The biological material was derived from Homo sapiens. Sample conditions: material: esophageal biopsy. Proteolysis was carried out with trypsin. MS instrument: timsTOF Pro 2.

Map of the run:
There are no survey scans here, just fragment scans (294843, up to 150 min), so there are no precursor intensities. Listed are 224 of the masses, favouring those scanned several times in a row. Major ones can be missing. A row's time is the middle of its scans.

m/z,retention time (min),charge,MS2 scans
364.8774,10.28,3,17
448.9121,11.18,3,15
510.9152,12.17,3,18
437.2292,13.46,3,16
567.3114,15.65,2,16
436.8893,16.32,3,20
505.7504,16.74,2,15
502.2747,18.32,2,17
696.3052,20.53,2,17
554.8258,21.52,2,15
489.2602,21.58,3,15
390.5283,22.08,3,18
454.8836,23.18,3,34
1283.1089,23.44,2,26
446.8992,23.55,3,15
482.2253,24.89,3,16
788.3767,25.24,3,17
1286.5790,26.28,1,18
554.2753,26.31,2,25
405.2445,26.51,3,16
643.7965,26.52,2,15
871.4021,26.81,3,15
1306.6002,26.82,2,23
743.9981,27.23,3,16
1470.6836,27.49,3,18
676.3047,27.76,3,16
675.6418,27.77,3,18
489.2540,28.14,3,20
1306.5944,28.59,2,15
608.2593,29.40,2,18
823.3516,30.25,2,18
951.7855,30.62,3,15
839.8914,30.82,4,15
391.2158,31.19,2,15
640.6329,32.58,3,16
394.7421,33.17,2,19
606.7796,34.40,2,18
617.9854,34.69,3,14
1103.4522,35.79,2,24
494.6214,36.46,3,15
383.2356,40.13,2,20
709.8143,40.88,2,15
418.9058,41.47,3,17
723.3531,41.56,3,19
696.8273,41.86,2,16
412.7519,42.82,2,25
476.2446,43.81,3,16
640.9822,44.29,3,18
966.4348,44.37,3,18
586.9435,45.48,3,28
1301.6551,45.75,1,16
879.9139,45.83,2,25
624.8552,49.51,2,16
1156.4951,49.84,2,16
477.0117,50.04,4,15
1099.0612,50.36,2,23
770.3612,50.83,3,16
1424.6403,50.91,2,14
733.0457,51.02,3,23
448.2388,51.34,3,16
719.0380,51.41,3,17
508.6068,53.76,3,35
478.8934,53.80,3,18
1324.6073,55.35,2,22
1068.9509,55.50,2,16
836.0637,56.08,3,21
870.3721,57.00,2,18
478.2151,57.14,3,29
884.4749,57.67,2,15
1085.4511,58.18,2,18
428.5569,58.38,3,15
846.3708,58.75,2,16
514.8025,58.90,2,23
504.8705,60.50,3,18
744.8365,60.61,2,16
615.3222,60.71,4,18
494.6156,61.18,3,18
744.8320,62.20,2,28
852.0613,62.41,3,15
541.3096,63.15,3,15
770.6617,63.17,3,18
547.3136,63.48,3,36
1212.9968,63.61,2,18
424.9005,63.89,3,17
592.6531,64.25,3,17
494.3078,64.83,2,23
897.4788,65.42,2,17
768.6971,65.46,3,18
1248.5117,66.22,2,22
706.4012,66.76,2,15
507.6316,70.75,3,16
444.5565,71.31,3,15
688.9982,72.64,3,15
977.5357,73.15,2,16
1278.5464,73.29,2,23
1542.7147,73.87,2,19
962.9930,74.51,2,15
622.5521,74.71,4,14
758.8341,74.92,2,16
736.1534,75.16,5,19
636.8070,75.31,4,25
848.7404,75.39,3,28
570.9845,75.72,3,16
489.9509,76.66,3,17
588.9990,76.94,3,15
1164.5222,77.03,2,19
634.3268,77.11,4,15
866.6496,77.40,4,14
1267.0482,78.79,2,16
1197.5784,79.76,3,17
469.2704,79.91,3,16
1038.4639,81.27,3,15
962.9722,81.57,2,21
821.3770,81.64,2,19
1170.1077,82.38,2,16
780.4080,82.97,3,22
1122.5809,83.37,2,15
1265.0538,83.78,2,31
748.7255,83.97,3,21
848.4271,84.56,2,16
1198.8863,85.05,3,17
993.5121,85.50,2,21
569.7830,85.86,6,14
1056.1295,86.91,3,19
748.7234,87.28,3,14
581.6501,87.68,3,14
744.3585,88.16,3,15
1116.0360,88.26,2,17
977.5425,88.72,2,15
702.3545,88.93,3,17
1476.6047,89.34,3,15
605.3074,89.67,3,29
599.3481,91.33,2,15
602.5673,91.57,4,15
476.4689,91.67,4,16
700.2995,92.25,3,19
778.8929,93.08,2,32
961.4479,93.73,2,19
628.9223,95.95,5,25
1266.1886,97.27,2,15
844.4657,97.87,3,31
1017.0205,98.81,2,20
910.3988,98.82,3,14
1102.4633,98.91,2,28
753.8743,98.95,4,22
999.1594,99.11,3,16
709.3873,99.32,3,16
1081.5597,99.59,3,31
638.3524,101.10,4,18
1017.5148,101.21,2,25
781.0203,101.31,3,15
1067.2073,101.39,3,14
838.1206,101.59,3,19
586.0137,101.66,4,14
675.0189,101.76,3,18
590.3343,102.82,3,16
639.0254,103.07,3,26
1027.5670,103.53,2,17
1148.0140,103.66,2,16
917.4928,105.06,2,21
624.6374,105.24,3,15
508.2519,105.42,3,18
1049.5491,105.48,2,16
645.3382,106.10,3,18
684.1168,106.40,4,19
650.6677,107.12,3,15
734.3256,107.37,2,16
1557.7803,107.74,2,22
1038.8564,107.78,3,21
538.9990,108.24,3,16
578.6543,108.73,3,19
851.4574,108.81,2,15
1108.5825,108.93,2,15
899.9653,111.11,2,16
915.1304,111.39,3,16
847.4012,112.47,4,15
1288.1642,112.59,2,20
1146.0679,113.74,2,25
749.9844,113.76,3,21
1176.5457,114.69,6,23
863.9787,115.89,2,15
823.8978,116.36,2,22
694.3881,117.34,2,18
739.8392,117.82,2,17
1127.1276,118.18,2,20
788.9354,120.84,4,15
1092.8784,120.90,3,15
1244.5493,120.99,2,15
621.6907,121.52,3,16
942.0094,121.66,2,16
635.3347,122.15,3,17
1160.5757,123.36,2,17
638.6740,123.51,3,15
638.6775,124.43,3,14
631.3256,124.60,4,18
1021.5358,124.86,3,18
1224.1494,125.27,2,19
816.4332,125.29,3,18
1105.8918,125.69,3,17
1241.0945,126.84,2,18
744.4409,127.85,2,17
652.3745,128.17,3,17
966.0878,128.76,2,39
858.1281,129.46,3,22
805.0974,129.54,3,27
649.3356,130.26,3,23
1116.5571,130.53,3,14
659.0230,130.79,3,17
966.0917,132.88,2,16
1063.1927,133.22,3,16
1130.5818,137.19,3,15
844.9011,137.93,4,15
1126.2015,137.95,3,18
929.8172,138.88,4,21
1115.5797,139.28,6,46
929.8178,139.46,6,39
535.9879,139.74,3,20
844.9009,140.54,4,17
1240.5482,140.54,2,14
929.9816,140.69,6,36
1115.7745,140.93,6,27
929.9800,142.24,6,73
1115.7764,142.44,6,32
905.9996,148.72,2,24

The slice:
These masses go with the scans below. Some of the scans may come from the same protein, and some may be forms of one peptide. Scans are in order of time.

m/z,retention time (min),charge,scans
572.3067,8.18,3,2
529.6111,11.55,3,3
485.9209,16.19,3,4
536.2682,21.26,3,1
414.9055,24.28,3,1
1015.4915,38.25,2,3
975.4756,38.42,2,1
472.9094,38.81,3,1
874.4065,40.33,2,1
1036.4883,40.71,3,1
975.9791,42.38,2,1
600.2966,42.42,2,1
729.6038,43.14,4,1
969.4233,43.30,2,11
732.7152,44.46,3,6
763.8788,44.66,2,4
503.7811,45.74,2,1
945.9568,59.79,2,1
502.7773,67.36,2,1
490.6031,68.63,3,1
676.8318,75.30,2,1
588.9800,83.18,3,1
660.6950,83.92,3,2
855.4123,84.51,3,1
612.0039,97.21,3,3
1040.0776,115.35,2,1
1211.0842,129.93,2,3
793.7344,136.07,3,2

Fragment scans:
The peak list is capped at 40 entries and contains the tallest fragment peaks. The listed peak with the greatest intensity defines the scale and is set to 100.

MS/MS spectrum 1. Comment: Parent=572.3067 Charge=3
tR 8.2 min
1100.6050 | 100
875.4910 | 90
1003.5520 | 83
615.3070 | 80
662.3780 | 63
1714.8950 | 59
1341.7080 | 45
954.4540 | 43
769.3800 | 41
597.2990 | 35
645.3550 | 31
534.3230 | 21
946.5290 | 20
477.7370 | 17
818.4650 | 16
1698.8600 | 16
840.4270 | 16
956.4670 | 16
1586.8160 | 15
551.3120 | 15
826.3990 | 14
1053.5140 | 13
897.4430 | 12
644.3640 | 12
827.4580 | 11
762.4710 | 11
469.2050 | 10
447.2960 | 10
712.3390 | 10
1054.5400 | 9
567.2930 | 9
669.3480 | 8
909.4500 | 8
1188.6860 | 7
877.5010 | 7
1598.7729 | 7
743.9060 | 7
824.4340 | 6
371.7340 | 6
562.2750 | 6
Peaks accounted for: 447.2960 y4, 534.3230 y5 +S, 662.3780 y6 +Q, 818.4650 y8 +GV, 875.4910 y9 +G, 946.5290 y10 +A, 1003.5520 y11 +G, 1100.6050 y12 +P, 1341.7080 y15 +PGS, 1586.8160 y18 +TGS, 615.3070 b7, 769.3800 b9 +PG, 840.4270 b10 +A, 897.4430 b11 +G, 954.4540 b12 +G, 477.7370 b12 2+, 1053.5140 b13 +V, 644.3640 y6-H2O, 645.3550 y6-NH3, 597.2990 b7-H2O, 712.3390 b17-NH3 2+, 1714.8950 p
Interpretation: KTGSPGSPGAGGVQSTAKK
Probability: 0.99
Other candidates: -
From: Cytoplasmic dynein 1 light intermediate chain 2 (DYNC1LI2, O43237)

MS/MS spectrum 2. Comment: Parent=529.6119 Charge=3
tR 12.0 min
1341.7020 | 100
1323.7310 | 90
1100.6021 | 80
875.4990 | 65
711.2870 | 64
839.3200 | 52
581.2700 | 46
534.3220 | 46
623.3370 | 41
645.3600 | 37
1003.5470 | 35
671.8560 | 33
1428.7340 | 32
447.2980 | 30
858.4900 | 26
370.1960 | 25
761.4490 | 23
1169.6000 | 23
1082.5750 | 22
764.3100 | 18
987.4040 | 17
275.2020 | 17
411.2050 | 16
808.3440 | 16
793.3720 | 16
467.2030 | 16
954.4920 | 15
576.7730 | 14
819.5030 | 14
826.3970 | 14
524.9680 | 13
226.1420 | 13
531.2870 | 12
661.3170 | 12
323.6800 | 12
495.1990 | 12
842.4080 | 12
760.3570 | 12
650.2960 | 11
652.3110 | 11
Compared with scan 1, this peptide measures about 128.08 Da lighter. The peaks in common include scan 1's y4, y5, y9, y11, y12 and y15.
Peaks accounted for: 447.2980 y4, 534.3220 y5 +S, 761.4490 y7 +VQ, 875.4990 y9 +GG, 1003.5470 y11 +GA, 1100.6021 y12 +P, 1341.7020 y15 +PGS, 1428.7340 y16 +S, 645.3600 y6-NH3, 1082.5750 y12-H2O, 808.3440 b11-H2O
Interpretation: TGSPGSPGAGGVQSTAKK
Probability: 0.90
Other candidates: -
From: Cytoplasmic dynein 1 light intermediate chain 2 (DYNC1LI2, O43237)

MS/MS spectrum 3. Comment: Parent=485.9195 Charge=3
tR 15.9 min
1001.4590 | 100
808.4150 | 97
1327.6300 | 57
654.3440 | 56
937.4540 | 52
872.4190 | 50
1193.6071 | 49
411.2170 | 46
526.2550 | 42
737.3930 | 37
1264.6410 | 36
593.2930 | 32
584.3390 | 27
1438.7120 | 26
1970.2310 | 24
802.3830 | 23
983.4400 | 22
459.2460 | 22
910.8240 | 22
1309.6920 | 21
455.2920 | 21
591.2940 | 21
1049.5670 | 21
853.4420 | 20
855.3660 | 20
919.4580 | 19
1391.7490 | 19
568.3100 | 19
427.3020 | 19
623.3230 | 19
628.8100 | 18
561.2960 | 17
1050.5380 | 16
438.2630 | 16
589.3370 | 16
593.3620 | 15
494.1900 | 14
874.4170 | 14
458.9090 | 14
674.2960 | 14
Peaks accounted for: 411.2170 y3 +YTK, 526.2550 y4 +D, 654.3440 y5 +K, 872.4190 y7 +AM[Oxidation], 1001.4590 y8 +E, 593.2930 y10 2+ +AL, 628.8100 y11 2+ +A, 1327.6300 y12 +A, 455.2920 b5, 584.3390 b6 +E, 808.4150 y7-CH4SO, 937.4540 y8-CH4SO, 983.4400 y8-H2O, 1050.5380 y9-CH4SO, 561.2960 y10-CH4SO 2+, 438.2630 b5-NH3, 427.3020 a5
Interpretation: KAAALEAM[Oxidation]KDYTK
Probability: 0.99
Other candidates: -
From: Stress-induced-phosphoprotein 1 (STIP1, P31948)

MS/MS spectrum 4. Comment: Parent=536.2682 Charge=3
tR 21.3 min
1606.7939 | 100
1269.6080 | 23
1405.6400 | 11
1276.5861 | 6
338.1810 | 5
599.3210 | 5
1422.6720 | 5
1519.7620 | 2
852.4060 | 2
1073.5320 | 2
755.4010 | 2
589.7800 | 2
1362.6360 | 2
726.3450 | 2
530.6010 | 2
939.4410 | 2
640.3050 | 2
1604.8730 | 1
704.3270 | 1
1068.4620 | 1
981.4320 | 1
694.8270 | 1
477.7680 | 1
Peaks accounted for: 338.1810 y2 +YR, 852.4060 y6, 981.4320 y7 +E, 1422.6720 y11, 755.4010 b7, 1269.6080 b11, 1276.5861 y10-NH3, 1405.6400 y11-NH3, 530.6010 p-NH3 3+, 1606.7939 p
Interpretation: AIEVGRENREDYR
Probability: 0.90
Other candidates: -
From: Stress-induced-phosphoprotein 1 (STIP1, P31948)

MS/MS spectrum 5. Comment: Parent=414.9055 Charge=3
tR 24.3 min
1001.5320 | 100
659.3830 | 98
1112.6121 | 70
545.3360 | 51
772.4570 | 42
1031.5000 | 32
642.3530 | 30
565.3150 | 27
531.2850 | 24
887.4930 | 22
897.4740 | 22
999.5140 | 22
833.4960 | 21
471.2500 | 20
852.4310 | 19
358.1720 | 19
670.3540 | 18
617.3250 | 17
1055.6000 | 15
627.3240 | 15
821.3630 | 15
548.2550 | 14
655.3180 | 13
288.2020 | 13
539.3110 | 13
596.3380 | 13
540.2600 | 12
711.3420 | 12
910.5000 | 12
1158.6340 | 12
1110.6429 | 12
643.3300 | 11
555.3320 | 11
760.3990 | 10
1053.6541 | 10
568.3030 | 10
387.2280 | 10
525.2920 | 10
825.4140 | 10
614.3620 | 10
Peaks accounted for: 545.3360 y4, 659.3830 y5 +N, 772.4570 y6 +L, 887.4930 y7 +D, 1001.5320 y8 +N, 565.3150 y9 2+ +K, 471.2500 b4, 642.3530 y5-NH3, 1112.6121 y9-NH3, 358.1720 internal KND
Interpretation: LKNDLNELRK
Probability: 0.99
Other candidates: -
From: Unconventional myosin-Vb (MYO5B, Q9ULV0)

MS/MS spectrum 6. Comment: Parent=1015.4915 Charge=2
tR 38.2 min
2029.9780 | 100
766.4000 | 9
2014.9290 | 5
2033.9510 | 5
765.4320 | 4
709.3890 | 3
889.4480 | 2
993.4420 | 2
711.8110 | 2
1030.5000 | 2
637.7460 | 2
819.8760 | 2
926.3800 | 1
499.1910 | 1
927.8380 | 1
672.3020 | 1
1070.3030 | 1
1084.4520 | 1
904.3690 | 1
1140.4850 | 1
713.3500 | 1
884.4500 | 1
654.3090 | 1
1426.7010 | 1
Peaks accounted for: 709.3890 y7, 766.4000 y8 +G, 654.3090 b7-H2O, 2029.9780 p
Interpretation: VPASETSPGPPPM[Oxidation]GPPPPSSK
Probability: 0.60
Other candidates: another sequence or form, probability 0.40
From: Steroid receptor RNA activator 1 (SRA1, Q9HD15), if the peptide is right

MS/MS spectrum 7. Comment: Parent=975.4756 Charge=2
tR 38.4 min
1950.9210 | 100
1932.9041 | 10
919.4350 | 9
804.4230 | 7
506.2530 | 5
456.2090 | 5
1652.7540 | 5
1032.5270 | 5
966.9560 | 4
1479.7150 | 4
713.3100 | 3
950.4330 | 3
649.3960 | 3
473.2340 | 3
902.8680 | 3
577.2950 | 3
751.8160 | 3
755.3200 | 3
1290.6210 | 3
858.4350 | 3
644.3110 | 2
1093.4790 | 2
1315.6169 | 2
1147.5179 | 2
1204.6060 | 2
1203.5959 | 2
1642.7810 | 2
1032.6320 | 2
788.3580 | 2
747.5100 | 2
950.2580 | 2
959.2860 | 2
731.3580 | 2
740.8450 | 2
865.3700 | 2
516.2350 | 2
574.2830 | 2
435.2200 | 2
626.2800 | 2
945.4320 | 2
Peaks accounted for: 435.2200 y5, 506.2530 y6 +A, 577.2950 y7 +A, 804.4230 y10 +GGI, 473.2340 b5, 456.2090 b5-NH3, 1642.7810 b19-NH3, 966.9560 p-NH3 2+
Interpretation: QSSAVSTSGNLNGGIAAGSSGK
Probability: 0.60
Other candidates: another sequence or form, probability 0.40
From: Set1/Ash2 histone methyltransferase complex subunit ASH2 (ASH2L, Q9UBL3), if the peptide is right

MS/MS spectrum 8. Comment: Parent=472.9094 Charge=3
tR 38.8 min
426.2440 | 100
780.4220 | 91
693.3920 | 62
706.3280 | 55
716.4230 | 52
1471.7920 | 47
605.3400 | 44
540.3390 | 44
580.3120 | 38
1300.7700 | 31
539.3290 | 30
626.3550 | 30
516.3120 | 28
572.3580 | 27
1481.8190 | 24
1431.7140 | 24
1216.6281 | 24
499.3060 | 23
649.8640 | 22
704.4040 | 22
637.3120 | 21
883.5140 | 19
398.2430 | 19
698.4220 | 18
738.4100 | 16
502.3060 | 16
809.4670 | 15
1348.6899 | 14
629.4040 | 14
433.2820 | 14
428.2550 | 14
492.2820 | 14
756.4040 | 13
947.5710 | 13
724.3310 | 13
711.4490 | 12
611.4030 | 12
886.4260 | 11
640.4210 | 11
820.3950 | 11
Peaks accounted for: 433.2820 y4, 580.3120 y5 +M[Oxidation], 693.3920 y6 +L, 780.4220 y7 +S, 637.3120 b5, 724.3310 b6 +S, 516.3120 y5-CH4SO, 716.4230 y7-CH4SO, 426.2440 b4-H3PO4, 539.3290 b5-H3PO4, 626.3550 b6-H3PO4, 706.3280 b6-H2O, 820.3950 b7-NH3
Interpretation: RSS[Phospho]LLSLM[Oxidation]TGKK
Probability: 0.65
Other candidates: RS[Phospho]SLLSLM[Oxidation]TGKK, probability 0.25; another sequence or form, probability 0.10
The site of the modification is ambiguous.
From: Rab11 family-interacting protein 1 (RAB11FIP1, Q6WKZ4)

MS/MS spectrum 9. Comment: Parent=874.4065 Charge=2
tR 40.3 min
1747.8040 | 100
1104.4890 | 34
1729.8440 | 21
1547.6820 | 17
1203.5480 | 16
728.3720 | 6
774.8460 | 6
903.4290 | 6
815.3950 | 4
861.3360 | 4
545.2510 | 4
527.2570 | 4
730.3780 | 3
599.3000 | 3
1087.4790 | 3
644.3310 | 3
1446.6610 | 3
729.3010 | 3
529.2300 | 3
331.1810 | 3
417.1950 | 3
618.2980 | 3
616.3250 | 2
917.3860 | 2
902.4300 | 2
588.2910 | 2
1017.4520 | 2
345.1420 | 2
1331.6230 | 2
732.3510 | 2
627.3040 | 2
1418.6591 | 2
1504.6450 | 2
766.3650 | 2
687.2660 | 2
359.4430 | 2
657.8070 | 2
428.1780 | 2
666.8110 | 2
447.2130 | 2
Peaks accounted for: 728.3720 y6, 815.3950 y7 +S, 902.4300 y8 +S, 1017.4520 y9 +D, 1104.4890 y10 +S, 1203.5480 y11 +V, 1331.6230 y12 +Q, 1446.6610 y13 +D, 1547.6820 y14 +T, 417.1950 b4, 545.2510 b5 +Q, 644.3310 b6 +V, 1504.6450 b14, 1087.4790 y10-NH3, 657.8070 y12-NH3 2+, 627.3040 b6-NH3, 616.3250 a6, 1747.8040 p
Interpretation: SITDQVSDSSPYHSPK
Probability: 0.99
Other candidates: -
From: Paired box protein Pax-9 (PAX9, P55771)

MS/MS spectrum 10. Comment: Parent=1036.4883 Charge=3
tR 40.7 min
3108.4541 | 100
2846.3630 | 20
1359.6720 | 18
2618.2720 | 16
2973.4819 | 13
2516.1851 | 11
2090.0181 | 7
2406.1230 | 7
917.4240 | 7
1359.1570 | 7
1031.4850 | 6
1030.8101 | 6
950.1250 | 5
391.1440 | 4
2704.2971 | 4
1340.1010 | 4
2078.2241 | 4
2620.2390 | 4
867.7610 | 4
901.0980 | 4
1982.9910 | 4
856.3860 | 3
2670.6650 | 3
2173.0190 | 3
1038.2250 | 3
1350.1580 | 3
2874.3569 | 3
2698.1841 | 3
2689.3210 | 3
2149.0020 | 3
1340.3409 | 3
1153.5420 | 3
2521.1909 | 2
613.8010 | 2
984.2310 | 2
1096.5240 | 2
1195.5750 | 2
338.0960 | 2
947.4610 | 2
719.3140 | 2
Peaks accounted for: nothing assigned
Interpretation: not identified

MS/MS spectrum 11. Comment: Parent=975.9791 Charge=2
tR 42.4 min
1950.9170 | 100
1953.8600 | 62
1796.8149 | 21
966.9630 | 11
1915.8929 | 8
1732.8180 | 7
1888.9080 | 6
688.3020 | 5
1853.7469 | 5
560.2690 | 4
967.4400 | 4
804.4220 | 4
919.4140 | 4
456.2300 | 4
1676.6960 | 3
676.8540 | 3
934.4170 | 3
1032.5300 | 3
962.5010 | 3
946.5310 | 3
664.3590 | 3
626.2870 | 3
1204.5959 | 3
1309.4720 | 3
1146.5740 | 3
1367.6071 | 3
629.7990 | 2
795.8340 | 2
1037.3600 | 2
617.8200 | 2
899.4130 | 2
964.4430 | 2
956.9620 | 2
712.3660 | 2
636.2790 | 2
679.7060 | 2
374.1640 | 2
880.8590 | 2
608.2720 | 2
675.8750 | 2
Peaks accounted for: 804.4220 y10, 1032.5300 y12 +LN[Deamidated], 1146.5740 y13 +N, 374.1640 b4, 560.2690 b6 +VS, 919.4140 b10, 966.9630 p-H2O 2+
Interpretation: QSSAVSTSGNLN[Deamidated]GGIAAGSSGK
Probability: 0.30
Other candidates: another sequence or form, probability 0.70
From: Set1/Ash2 histone methyltransferase complex subunit ASH2 (ASH2L, Q9UBL3), if the peptide is right

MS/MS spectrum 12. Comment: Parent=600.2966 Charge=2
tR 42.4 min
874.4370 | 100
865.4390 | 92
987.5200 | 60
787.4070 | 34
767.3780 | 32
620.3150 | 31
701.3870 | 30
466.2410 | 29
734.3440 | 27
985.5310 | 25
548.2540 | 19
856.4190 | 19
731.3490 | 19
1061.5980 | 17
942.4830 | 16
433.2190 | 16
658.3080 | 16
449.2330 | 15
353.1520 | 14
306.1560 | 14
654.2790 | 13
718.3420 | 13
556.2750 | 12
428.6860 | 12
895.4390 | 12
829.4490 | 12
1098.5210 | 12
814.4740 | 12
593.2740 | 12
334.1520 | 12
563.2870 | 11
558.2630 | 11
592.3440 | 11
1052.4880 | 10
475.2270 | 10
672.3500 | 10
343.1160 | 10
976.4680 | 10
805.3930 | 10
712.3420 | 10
Peaks accounted for: 734.3440 y7, 353.1520 b3 +NHT, 466.2410 b4 +I, 563.2870 b5 +P, 620.3150 b6 +G, 767.3780 b7 +F, 895.4390 b8 +Q
Interpretation: NHTIPGFQQAS
Probability: 0.99
Other candidates: -
From: Steroid receptor RNA activator 1 (SRA1, Q9HD15)

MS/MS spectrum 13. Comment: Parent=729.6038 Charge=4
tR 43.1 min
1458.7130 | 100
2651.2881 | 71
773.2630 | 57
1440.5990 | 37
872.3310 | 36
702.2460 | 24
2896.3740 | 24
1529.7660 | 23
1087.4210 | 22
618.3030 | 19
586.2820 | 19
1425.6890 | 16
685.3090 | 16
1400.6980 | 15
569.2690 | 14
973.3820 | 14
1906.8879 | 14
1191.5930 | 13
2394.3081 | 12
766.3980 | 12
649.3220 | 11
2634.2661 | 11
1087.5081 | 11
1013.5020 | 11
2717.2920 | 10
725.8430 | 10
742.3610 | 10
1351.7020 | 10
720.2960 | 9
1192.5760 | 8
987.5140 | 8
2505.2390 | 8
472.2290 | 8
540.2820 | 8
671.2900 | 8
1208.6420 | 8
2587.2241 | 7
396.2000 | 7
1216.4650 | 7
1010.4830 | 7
Peaks accounted for: 1191.5930 y10, 1529.7660 y13 +PQL, 2651.2881 y23, 1087.5081 b9, 618.3030 b16 3+, 2505.2390 y22-NH3, 2634.2661 y23-NH3, 685.3090 b12-NH3 2+
Interpretation: TYEEGLKHEANNPQLKEGLQNM[Oxidation]EAR
Probability: 0.60
Other candidates: another sequence or form, probability 0.40
From: Stress-induced-phosphoprotein 1 (STIP1, P31948), if the peptide is right

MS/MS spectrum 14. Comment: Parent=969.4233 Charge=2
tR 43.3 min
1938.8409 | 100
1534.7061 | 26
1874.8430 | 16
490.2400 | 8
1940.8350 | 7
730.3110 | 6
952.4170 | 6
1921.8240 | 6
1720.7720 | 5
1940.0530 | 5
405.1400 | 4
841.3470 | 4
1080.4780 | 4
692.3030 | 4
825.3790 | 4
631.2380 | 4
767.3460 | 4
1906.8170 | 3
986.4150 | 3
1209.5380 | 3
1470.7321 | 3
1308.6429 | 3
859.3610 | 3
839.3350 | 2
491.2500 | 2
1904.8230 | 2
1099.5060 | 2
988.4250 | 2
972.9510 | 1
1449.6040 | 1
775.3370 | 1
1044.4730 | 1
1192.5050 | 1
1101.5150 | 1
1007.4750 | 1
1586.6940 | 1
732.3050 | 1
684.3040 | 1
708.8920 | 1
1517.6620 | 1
Peaks accounted for: 839.3350 y7, 952.4170 y8 +I, 1080.4780 y9 +Q, 767.3460 y13 2+, 405.1400 b4, 631.2380 b6 +PE, 730.3110 b7 +V, 986.4150 b9 +QQ, 1099.5060 b10 +I, 841.3470 b8-NH3
Interpretation: AM[Oxidation]ADPEVQQIM[Dioxidation]SDPAMR
Probability: 0.25
Other candidates: AM[Oxidation]ADPEVQQIMSDPAM[Dioxidation]R, probability 0.10; another sequence or form, probability 0.65
The site of the modification is ambiguous.
From: Stress-induced-phosphoprotein 1 (STIP1, P31948), if the peptide is right

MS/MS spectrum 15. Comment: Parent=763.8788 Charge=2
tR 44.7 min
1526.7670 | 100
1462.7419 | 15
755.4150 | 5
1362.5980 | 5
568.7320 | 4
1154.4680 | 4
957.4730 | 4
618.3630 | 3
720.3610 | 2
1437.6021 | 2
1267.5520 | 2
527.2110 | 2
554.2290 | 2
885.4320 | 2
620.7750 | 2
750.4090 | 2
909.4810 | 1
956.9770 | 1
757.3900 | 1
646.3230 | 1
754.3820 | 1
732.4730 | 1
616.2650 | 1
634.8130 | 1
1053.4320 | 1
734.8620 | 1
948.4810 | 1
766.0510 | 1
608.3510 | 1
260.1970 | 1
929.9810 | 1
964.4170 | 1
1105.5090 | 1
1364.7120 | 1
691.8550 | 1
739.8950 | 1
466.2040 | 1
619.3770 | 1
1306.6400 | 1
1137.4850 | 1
Peaks accounted for: 260.1970 y2 +IK, 750.4090 y6, 1053.4320 b8, 527.2110 b8 2+, 1154.4680 b9 +T, 1267.5520 b10 +I, 568.7320 b9-H2O 2+
Interpretation: YDNLRDEM[Oxidation]TIIK
Probability: 0.90
Other candidates: -
From: Unconventional myosin-Vb (MYO5B, Q9ULV0)

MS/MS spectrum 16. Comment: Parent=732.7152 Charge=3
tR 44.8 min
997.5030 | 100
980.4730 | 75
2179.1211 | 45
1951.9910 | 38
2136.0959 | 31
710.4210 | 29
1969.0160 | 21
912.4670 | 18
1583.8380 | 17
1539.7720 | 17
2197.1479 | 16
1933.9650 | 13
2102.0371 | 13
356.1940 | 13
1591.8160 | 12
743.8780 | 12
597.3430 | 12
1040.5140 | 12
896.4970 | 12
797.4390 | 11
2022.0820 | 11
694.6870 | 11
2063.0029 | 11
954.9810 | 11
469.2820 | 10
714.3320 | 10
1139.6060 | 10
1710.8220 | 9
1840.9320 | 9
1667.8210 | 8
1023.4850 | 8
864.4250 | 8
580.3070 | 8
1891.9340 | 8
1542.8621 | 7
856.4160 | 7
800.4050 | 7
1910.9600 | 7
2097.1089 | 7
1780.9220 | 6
Peaks accounted for: 743.8780 y11 2+, 800.4050 y12 2+ +L, 864.4250 y13 2+ +Q, 1840.9320 y14 +L, 1969.0160 y15 +Q, 356.1940 b3 +NLQ, 469.2820 b4 +L, 597.3430 b5 +Q, 710.4210 b6 +L, 954.9810 b15 2+, 1710.8220 y13-NH3, 912.4670 y14-NH3 2+, 1951.9910 y15-NH3, 580.3070 b5-NH3, 1891.9340 b15-NH3
Interpretation: NLQLQLFMAQQEQRRLR and an aluminium ion in place of three protons (+23.958 Da), position not fixed by the fragments
Probability: 0.40
Other candidates: another sequence or form, probability 0.60
From: NEDD4-binding protein 3 (N4BP3, O15049), if the peptide is right

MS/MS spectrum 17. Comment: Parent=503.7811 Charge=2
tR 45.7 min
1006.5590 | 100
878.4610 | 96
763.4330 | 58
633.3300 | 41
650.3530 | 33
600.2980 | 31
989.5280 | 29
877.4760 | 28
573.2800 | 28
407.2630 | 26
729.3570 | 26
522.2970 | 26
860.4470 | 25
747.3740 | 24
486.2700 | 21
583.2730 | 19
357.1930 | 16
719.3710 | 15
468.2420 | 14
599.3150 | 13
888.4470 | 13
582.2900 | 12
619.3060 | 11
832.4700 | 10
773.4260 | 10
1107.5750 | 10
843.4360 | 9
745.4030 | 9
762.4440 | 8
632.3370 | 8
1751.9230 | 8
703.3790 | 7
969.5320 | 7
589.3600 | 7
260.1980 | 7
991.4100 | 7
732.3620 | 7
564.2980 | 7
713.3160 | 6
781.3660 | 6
Peaks accounted for: 260.1980 y2 +LK, 407.2630 y3 +F, 522.2970 y4 +D, 650.3530 y5 +Q, 763.4330 y6 +I, 600.2980 b5, 747.3740 b6 +F, 860.4470 b7 +L, 632.3370 y5-H2O, 633.3300 y5-NH3, 468.2420 b4-NH3, 582.2900 b5-H2O, 583.2730 b5-NH3, 729.3570 b6-H2O, 843.4360 b7-NH3, 719.3710 a6, 1006.5590 p
Interpretation: DKIQDFLK
Probability: 0.98
Other candidates: -
From: DNA primase large subunit (PRIM2, P49643)

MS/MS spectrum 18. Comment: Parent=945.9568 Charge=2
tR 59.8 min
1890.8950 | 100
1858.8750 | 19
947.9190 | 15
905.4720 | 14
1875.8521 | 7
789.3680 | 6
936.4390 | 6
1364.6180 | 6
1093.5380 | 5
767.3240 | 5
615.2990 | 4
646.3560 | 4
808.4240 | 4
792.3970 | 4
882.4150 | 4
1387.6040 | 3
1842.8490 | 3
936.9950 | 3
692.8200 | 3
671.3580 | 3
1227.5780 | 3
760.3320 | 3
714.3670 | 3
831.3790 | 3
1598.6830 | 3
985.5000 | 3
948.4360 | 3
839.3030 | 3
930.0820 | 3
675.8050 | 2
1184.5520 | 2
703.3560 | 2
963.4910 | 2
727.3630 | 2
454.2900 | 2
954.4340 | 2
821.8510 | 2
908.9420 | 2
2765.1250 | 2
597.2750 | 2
Peaks accounted for: 792.3970 y7, 985.5000 b9, 831.3790 y15-NH3 2+
Interpretation: VLLQ[Deamidated]ASQDENFGNTTPR
Probability: 0.25
Other candidates: VLLQASQDEN[Deamidated]FGNTTPR, probability 0.15; VLLQASQ[Deamidated]DENFGNTTPR, probability 0.10; another sequence or form, probability 0.50
The site of the modification is ambiguous.
From: Nuclear pore complex protein Nup107 (NUP107, P57740), if the peptide is right

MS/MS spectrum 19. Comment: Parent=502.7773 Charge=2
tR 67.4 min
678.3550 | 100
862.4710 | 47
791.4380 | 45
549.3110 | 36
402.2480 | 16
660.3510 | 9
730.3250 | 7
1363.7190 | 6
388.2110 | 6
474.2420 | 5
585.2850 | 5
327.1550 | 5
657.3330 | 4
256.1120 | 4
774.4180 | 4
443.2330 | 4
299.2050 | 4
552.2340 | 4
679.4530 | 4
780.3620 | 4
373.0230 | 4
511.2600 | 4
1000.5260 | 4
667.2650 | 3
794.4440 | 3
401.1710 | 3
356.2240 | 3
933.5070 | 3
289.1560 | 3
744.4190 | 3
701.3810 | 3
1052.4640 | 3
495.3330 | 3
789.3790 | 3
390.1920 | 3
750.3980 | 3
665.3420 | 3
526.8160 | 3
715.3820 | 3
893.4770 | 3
Peaks accounted for: 402.2480 y3 +LNR, 549.3110 y4 +F, 678.3550 y5 +E, 791.4380 y6 +L, 862.4710 y7 +A, 933.5070 y8 +A, 660.3510 y5-H2O, 774.4180 y6-NH3
Interpretation: AAALEFLNR
Probability: 0.99
Other candidates: -
From: Stress-induced-phosphoprotein 1 (STIP1, P31948)

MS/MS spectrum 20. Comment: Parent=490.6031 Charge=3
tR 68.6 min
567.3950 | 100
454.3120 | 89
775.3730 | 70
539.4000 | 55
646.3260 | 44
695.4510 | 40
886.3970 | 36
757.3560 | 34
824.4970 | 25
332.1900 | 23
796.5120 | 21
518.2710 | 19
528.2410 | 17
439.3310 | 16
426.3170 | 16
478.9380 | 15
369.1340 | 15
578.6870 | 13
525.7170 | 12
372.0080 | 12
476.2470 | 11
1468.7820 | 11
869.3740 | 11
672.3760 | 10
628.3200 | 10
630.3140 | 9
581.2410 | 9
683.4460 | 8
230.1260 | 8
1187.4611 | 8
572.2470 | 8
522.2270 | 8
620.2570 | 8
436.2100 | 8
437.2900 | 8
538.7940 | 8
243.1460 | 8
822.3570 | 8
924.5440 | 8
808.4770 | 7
Peaks accounted for: 332.1900 y4, 518.2710 y5 +W, 646.3260 y6 +Q, 775.3730 y7 +E, 454.3120 b4, 567.3950 b5 +L, 695.4510 b6 +Q, 824.4970 b7 +E, 243.1460 y3-H2O, 757.3560 y7-H2O, 886.3970 y8-NH3, 437.2900 b4-NH3, 426.3170 a4, 539.4000 a5, 572.2470 internal QEQW
Interpretation: RLALLQEQWAGGK
Probability: 0.90
Other candidates: -
From: Steroid receptor RNA activator 1 (SRA1, Q9HD15)

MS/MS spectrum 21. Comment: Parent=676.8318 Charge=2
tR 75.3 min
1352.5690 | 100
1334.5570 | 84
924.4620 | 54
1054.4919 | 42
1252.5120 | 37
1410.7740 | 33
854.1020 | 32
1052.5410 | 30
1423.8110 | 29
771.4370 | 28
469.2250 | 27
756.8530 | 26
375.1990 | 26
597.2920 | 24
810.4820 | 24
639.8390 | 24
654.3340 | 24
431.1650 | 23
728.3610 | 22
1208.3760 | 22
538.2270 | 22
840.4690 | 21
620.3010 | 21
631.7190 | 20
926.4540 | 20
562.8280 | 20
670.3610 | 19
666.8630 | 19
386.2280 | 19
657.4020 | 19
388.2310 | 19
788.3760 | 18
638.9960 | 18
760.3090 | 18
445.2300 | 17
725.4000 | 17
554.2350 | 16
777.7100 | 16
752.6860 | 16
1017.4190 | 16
Peaks accounted for: 469.2250 y3 +FM[Oxidation]R, 597.2920 y4 +Q, 924.4620 y7 +VDI
Interpretation: GEIEVDIQFM[Oxidation]R
Probability: 0.90
Other candidates: -
From: Rab11 family-interacting protein 1 (RAB11FIP1, Q6WKZ4)

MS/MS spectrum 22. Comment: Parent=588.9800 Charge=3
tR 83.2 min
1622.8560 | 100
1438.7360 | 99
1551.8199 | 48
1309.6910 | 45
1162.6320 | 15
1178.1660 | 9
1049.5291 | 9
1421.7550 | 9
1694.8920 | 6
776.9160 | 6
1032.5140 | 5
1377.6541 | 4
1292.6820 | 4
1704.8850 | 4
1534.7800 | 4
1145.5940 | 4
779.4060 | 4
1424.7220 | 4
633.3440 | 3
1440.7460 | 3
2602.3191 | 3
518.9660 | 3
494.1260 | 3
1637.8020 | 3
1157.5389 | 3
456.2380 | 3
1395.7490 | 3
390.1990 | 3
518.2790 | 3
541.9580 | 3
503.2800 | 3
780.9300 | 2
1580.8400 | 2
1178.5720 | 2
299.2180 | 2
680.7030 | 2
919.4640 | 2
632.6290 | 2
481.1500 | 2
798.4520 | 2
Compared with scan 19, the neutral mass is about 760.38 Da heavier. Moved by the same mass: scan 19's y3 to 1162.6320 (y9 here), y4 to 1309.6910 (y10 here), y5 to 1438.7360 (y11 here), y6 to 1551.8199 (y12 here), y7 to 1622.8560 (y13 here).
Peaks accounted for: 779.4060 y6, 390.1990 y6 2+, 1049.5291 y8 +NR, 1162.6320 y9 +L, 1309.6910 y10 +F, 1438.7360 y11 +E, 1551.8199 y12 +L, 1622.8560 y13 +A, 456.2380 b5, 1032.5140 y8-NH3, 1145.5940 y9-NH3, 1292.6820 y10-NH3, 1534.7800 y12-NH3, 503.2800 internal LEFL
Interpretation: AAALEFLNRFEEAKR
Probability: 0.99
Other candidates: -
From: Stress-induced-phosphoprotein 1 (STIP1, P31948)

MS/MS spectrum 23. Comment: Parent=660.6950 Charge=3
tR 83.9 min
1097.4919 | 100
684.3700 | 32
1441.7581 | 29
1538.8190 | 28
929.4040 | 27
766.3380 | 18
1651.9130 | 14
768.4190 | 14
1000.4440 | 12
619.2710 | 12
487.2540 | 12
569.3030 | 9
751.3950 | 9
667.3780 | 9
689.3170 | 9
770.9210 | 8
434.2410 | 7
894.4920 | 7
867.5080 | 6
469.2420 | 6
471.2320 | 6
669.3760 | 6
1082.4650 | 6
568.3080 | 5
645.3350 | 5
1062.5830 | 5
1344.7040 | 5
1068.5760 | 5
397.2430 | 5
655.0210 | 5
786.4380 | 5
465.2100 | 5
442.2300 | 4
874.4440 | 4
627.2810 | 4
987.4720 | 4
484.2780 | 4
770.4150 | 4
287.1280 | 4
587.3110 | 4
Peaks accounted for: 587.3110 y4, 684.3700 y5 +P, 894.4920 y7 +PI, 1062.5830 y9 +PA, 1344.7040 y12 +PQG, 1441.7581 y13 +P, 1538.8190 y14 +P, 1651.9130 y15 +L, 1068.5760 b11-H2O, 655.0210 p-NH3 3+
Interpretation: QSILPPPQGPAPIPFQHR
Probability: 0.90
Other candidates: -
From: Epidermal growth factor receptor kinase substrate 8-like protein 2 (EPS8L2, Q9H6S3)
Likely co-fragmented peptide: TVTNAVVTVPAYFNDSQR (3+), giving 487.2540 b5, 786.4380 b8, 929.4040 y7, 1000.4440 y8, 1097.4919 y9

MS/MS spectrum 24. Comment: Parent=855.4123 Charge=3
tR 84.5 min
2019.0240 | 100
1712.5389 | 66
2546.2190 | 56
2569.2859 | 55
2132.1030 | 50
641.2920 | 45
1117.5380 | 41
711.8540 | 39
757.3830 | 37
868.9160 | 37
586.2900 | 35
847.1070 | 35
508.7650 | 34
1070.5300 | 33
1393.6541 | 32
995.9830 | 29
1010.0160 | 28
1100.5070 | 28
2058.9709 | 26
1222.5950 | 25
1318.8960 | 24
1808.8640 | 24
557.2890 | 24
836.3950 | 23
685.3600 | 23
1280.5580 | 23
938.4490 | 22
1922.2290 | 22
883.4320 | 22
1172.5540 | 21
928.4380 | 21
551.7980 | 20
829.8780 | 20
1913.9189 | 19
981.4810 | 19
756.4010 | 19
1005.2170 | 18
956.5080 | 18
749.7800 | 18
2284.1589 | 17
Peaks accounted for: 586.2900 y4, 685.3600 y5 +V, 756.4010 y6 +A, 1070.5300 y9 +N[Deamidated]QA, 557.2890 b5, 1117.5380 b10, 1280.5580 b11 +Y, 1393.6541 b12 +I, 1808.8640 b16, 938.4490 y8-NH3, 995.9830 y17-NH3 2+, 2058.9709 y18-CH4SO, 1100.5070 b10-NH3, 981.4810 b18-NH3 2+
Interpretation: AKELDPTNM[Oxidation]TYITN[Deamidated]QAAVYFEK
Probability: 0.25
Other candidates: AKELDPTNM[Oxidation]TYITNQAAVYFEK as its M+1 isotope, probability 0.25; AKELDPTNM[Oxidation]TYITNQ[Deamidated]AAVYFEK, probability 0.10; another sequence or form, probability 0.40
From: Stress-induced-phosphoprotein 1 (STIP1, P31948), if the peptide is right

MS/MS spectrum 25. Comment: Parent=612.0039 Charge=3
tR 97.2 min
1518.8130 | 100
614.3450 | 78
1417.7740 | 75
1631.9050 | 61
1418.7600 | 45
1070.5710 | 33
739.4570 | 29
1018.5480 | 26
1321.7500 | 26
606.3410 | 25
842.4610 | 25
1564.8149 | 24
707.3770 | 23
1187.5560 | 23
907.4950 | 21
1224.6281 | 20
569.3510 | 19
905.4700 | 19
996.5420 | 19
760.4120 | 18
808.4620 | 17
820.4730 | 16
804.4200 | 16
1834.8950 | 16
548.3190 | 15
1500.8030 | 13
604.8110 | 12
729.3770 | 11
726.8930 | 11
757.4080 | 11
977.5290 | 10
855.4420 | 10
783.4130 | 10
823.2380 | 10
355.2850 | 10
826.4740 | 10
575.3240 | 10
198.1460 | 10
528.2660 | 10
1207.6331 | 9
Peaks accounted for: 606.3410 y5, 707.3770 y6 +T, 820.4730 y7 +I, 907.4950 y8 +S, 1564.8149 y15, 569.3510 b5, 739.4570 b7 +LG, 826.4740 b8 +S, 808.4620 b8-H2O, 996.5420 b10-H2O, 355.2850 a3
Interpretation: RLIADLGSTSITNLGFR
Probability: 0.99
Other candidates: -
From: Protein FAM3C (FAM3C, Q92520)

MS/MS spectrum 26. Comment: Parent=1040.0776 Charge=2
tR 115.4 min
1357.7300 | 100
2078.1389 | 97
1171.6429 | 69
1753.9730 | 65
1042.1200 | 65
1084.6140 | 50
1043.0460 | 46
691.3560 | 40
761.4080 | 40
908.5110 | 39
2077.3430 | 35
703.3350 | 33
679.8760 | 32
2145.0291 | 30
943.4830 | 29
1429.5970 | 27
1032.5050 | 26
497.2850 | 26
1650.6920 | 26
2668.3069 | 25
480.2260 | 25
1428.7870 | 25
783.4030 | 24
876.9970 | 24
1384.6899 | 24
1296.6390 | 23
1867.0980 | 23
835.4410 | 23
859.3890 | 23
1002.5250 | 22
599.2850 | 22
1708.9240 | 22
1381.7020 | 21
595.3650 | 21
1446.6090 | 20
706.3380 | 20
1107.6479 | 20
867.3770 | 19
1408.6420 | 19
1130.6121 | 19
Peaks accounted for: 480.2260 y4, 761.4080 y7 +PLA, 1084.6140 y10 +PLL, 1171.6429 y11 +S, 1428.7870 y14 +SGL, 876.9970 y18 2+, 908.5110 b10, 1107.6479 y11-CH4SO
Interpretation: VINPAVGSGLSPLLPLAM[Oxidation]SAR
Probability: 0.90
Other candidates: -
From: Coiled-coil domain-containing protein 22 (CCDC22, O60826)

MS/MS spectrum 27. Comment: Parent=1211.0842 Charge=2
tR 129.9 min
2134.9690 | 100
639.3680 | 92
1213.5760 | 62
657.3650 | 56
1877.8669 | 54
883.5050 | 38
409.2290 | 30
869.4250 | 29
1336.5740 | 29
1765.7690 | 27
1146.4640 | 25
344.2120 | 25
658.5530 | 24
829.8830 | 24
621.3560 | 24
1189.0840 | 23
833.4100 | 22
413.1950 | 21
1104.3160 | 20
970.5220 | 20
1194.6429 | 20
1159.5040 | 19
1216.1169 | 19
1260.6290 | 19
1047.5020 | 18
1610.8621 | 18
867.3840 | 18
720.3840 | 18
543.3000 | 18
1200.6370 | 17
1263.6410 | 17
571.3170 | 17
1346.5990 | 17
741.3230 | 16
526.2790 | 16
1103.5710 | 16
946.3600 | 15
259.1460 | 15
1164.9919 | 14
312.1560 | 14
Peaks accounted for: 869.4250 y7, 1877.8669 y17, 1263.6410 b12, 312.1560 b3-H2O, 413.1950 b4-H2O, 526.2790 b5-H2O, 639.3680 b6-H2O
Interpretation: ETVTILPGASFFSSDESFAM[Oxidation]IR
Probability: 0.60
Other candidates: another sequence or form, probability 0.40
From: Succinyl-CoA:3-ketoacid coenzyme A transferase 1, mitochondrial (OXCT1, P55809), if the peptide is right

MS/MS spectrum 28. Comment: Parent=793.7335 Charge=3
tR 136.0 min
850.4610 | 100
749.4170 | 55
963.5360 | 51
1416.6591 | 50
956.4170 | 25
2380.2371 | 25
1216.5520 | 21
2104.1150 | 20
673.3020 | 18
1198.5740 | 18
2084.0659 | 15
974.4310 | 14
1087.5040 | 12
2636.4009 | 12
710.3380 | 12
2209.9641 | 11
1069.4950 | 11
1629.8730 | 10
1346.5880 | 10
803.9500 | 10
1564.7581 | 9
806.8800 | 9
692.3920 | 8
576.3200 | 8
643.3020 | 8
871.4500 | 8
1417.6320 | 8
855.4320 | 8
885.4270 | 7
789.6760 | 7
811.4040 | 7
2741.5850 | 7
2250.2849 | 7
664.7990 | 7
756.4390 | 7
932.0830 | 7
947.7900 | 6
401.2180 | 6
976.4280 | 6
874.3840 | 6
Peaks accounted for: 692.3920 y6, 749.4170 y7 +G, 850.4610 y8 +T, 963.5360 y9 +I, 974.4310 b8, 1087.5040 b9 +L, 1216.5520 b10 +E, 673.3020 b11 2+ +E, 956.4170 b8-H2O, 1069.4950 b9-H2O, 664.7990 b11-NH3 2+, 806.8800 b14-H2O 2+
Interpretation: EFN[Deamidated]GQHFILEEAITGDFALVK
Probability: 0.80
Other candidates: another sequence or form, probability 0.20
From: Succinyl-CoA:3-ketoacid coenzyme A transferase 1, mitochondrial (OXCT1, P55809), if the peptide is right

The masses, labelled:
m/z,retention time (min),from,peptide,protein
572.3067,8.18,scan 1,KTGSPGSPGAGGVQSTAKK,DYNC1LI2
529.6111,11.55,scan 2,TGSPGSPGAGGVQSTAKK,DYNC1LI2
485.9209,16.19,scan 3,KAAALEAM[Oxidation]KDYTK,STIP1
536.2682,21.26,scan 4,AIEVGRENREDYR,STIP1
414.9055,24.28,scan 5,LKNDLNELRK,MYO5B
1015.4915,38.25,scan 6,VPASETSPGPPPM[Oxidation]GPPPPSSK (uncertain),"SRA1, if the peptide is right"
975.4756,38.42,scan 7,QSSAVSTSGNLNGGIAAGSSGK (uncertain),"ASH2L, if the peptide is right"
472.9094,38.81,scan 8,RSS[Phospho]LLSLM[Oxidation]TGKK (site uncertain),RAB11FIP1
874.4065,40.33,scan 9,SITDQVSDSSPYHSPK,PAX9
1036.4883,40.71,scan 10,not assigned,-
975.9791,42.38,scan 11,QSSAVSTSGNLN[Deamidated]GGIAAGSSGK (only a guess),"ASH2L, if the peptide is right"
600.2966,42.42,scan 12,NHTIPGFQQAS,SRA1
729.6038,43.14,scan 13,TYEEGLKHEANNPQLKEGLQNM[Oxidation]EAR (uncertain),"STIP1, if the peptide is right"
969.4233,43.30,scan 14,AM[Oxidation]ADPEVQQIM[Dioxidation]SDPAMR (only a guess),"STIP1, if the peptide is right"
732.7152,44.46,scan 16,"NLQLQLFMAQQEQRRLR and an aluminium ion in place of three protons (+23.958 Da), position not fixed by the fragments (only a guess)","N4BP3, if the peptide is right"
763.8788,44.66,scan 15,YDNLRDEM[Oxidation]TIIK,MYO5B
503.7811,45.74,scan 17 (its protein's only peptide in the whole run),DKIQDFLK,PRIM2 (rests on one peptide)
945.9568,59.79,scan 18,VLLQ[Deamidated]ASQDENFGNTTPR (only a guess),"NUP107, if the peptide is right"
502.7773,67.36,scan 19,AAALEFLNR,STIP1
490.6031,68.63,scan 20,RLALLQEQWAGGK,SRA1
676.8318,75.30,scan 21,GEIEVDIQFM[Oxidation]R,RAB11FIP1
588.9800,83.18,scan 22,AAALEFLNRFEEAKR,STIP1
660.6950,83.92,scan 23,QSILPPPQGPAPIPFQHR,EPS8L2
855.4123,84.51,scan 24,AKELDPTNM[Oxidation]TYITN[Deamidated]QAAVYFEK (only a guess),"STIP1, if the peptide is right"
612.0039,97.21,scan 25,RLIADLGSTSITNLGFR,FAM3C
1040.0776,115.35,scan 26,VINPAVGSGLSPLLPLAM[Oxidation]SAR,CCDC22
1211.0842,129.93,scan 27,ETVTILPGASFFSSDESFAM[Oxidation]IR (uncertain),"OXCT1, if the peptide is right"
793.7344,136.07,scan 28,EFN[Deamidated]GQHFILEEAITGDFALVK (uncertain),"OXCT1, if the peptide is right"

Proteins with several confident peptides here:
- Scans 1 and 2: 2 peptides of Cytoplasmic dynein 1 light intermediate chain 2 (DYNC1LI2, O43237). These scans cover residues 440-458 of its 492 residues.
- Scans 3, 4, 19 and 22: 4 peptides of Stress-induced-phosphoprotein 1 (STIP1, P31948). These scans cover residues 79-93, 285-297 and 434-446 of its 543 residues. Scans 13, 14 and 24 may belong here too.
- Scans 5 and 15: 2 peptides of Unconventional myosin-Vb (MYO5B, Q9ULV0). These scans cover residues 1081-1092 and 1212-1221 of its 1848 residues.
- Scans 8 and 21: 2 peptides of Rab11 family-interacting protein 1 (RAB11FIP1, Q6WKZ4). These scans cover residues 140-150 and 433-444 of its 1283 residues.
- Scans 12 and 20: 2 peptides of Steroid receptor RNA activator 1 (SRA1, Q9HD15). These scans cover residues 128-140 and 214-224 of its 224 residues. Scan 6 may belong here too.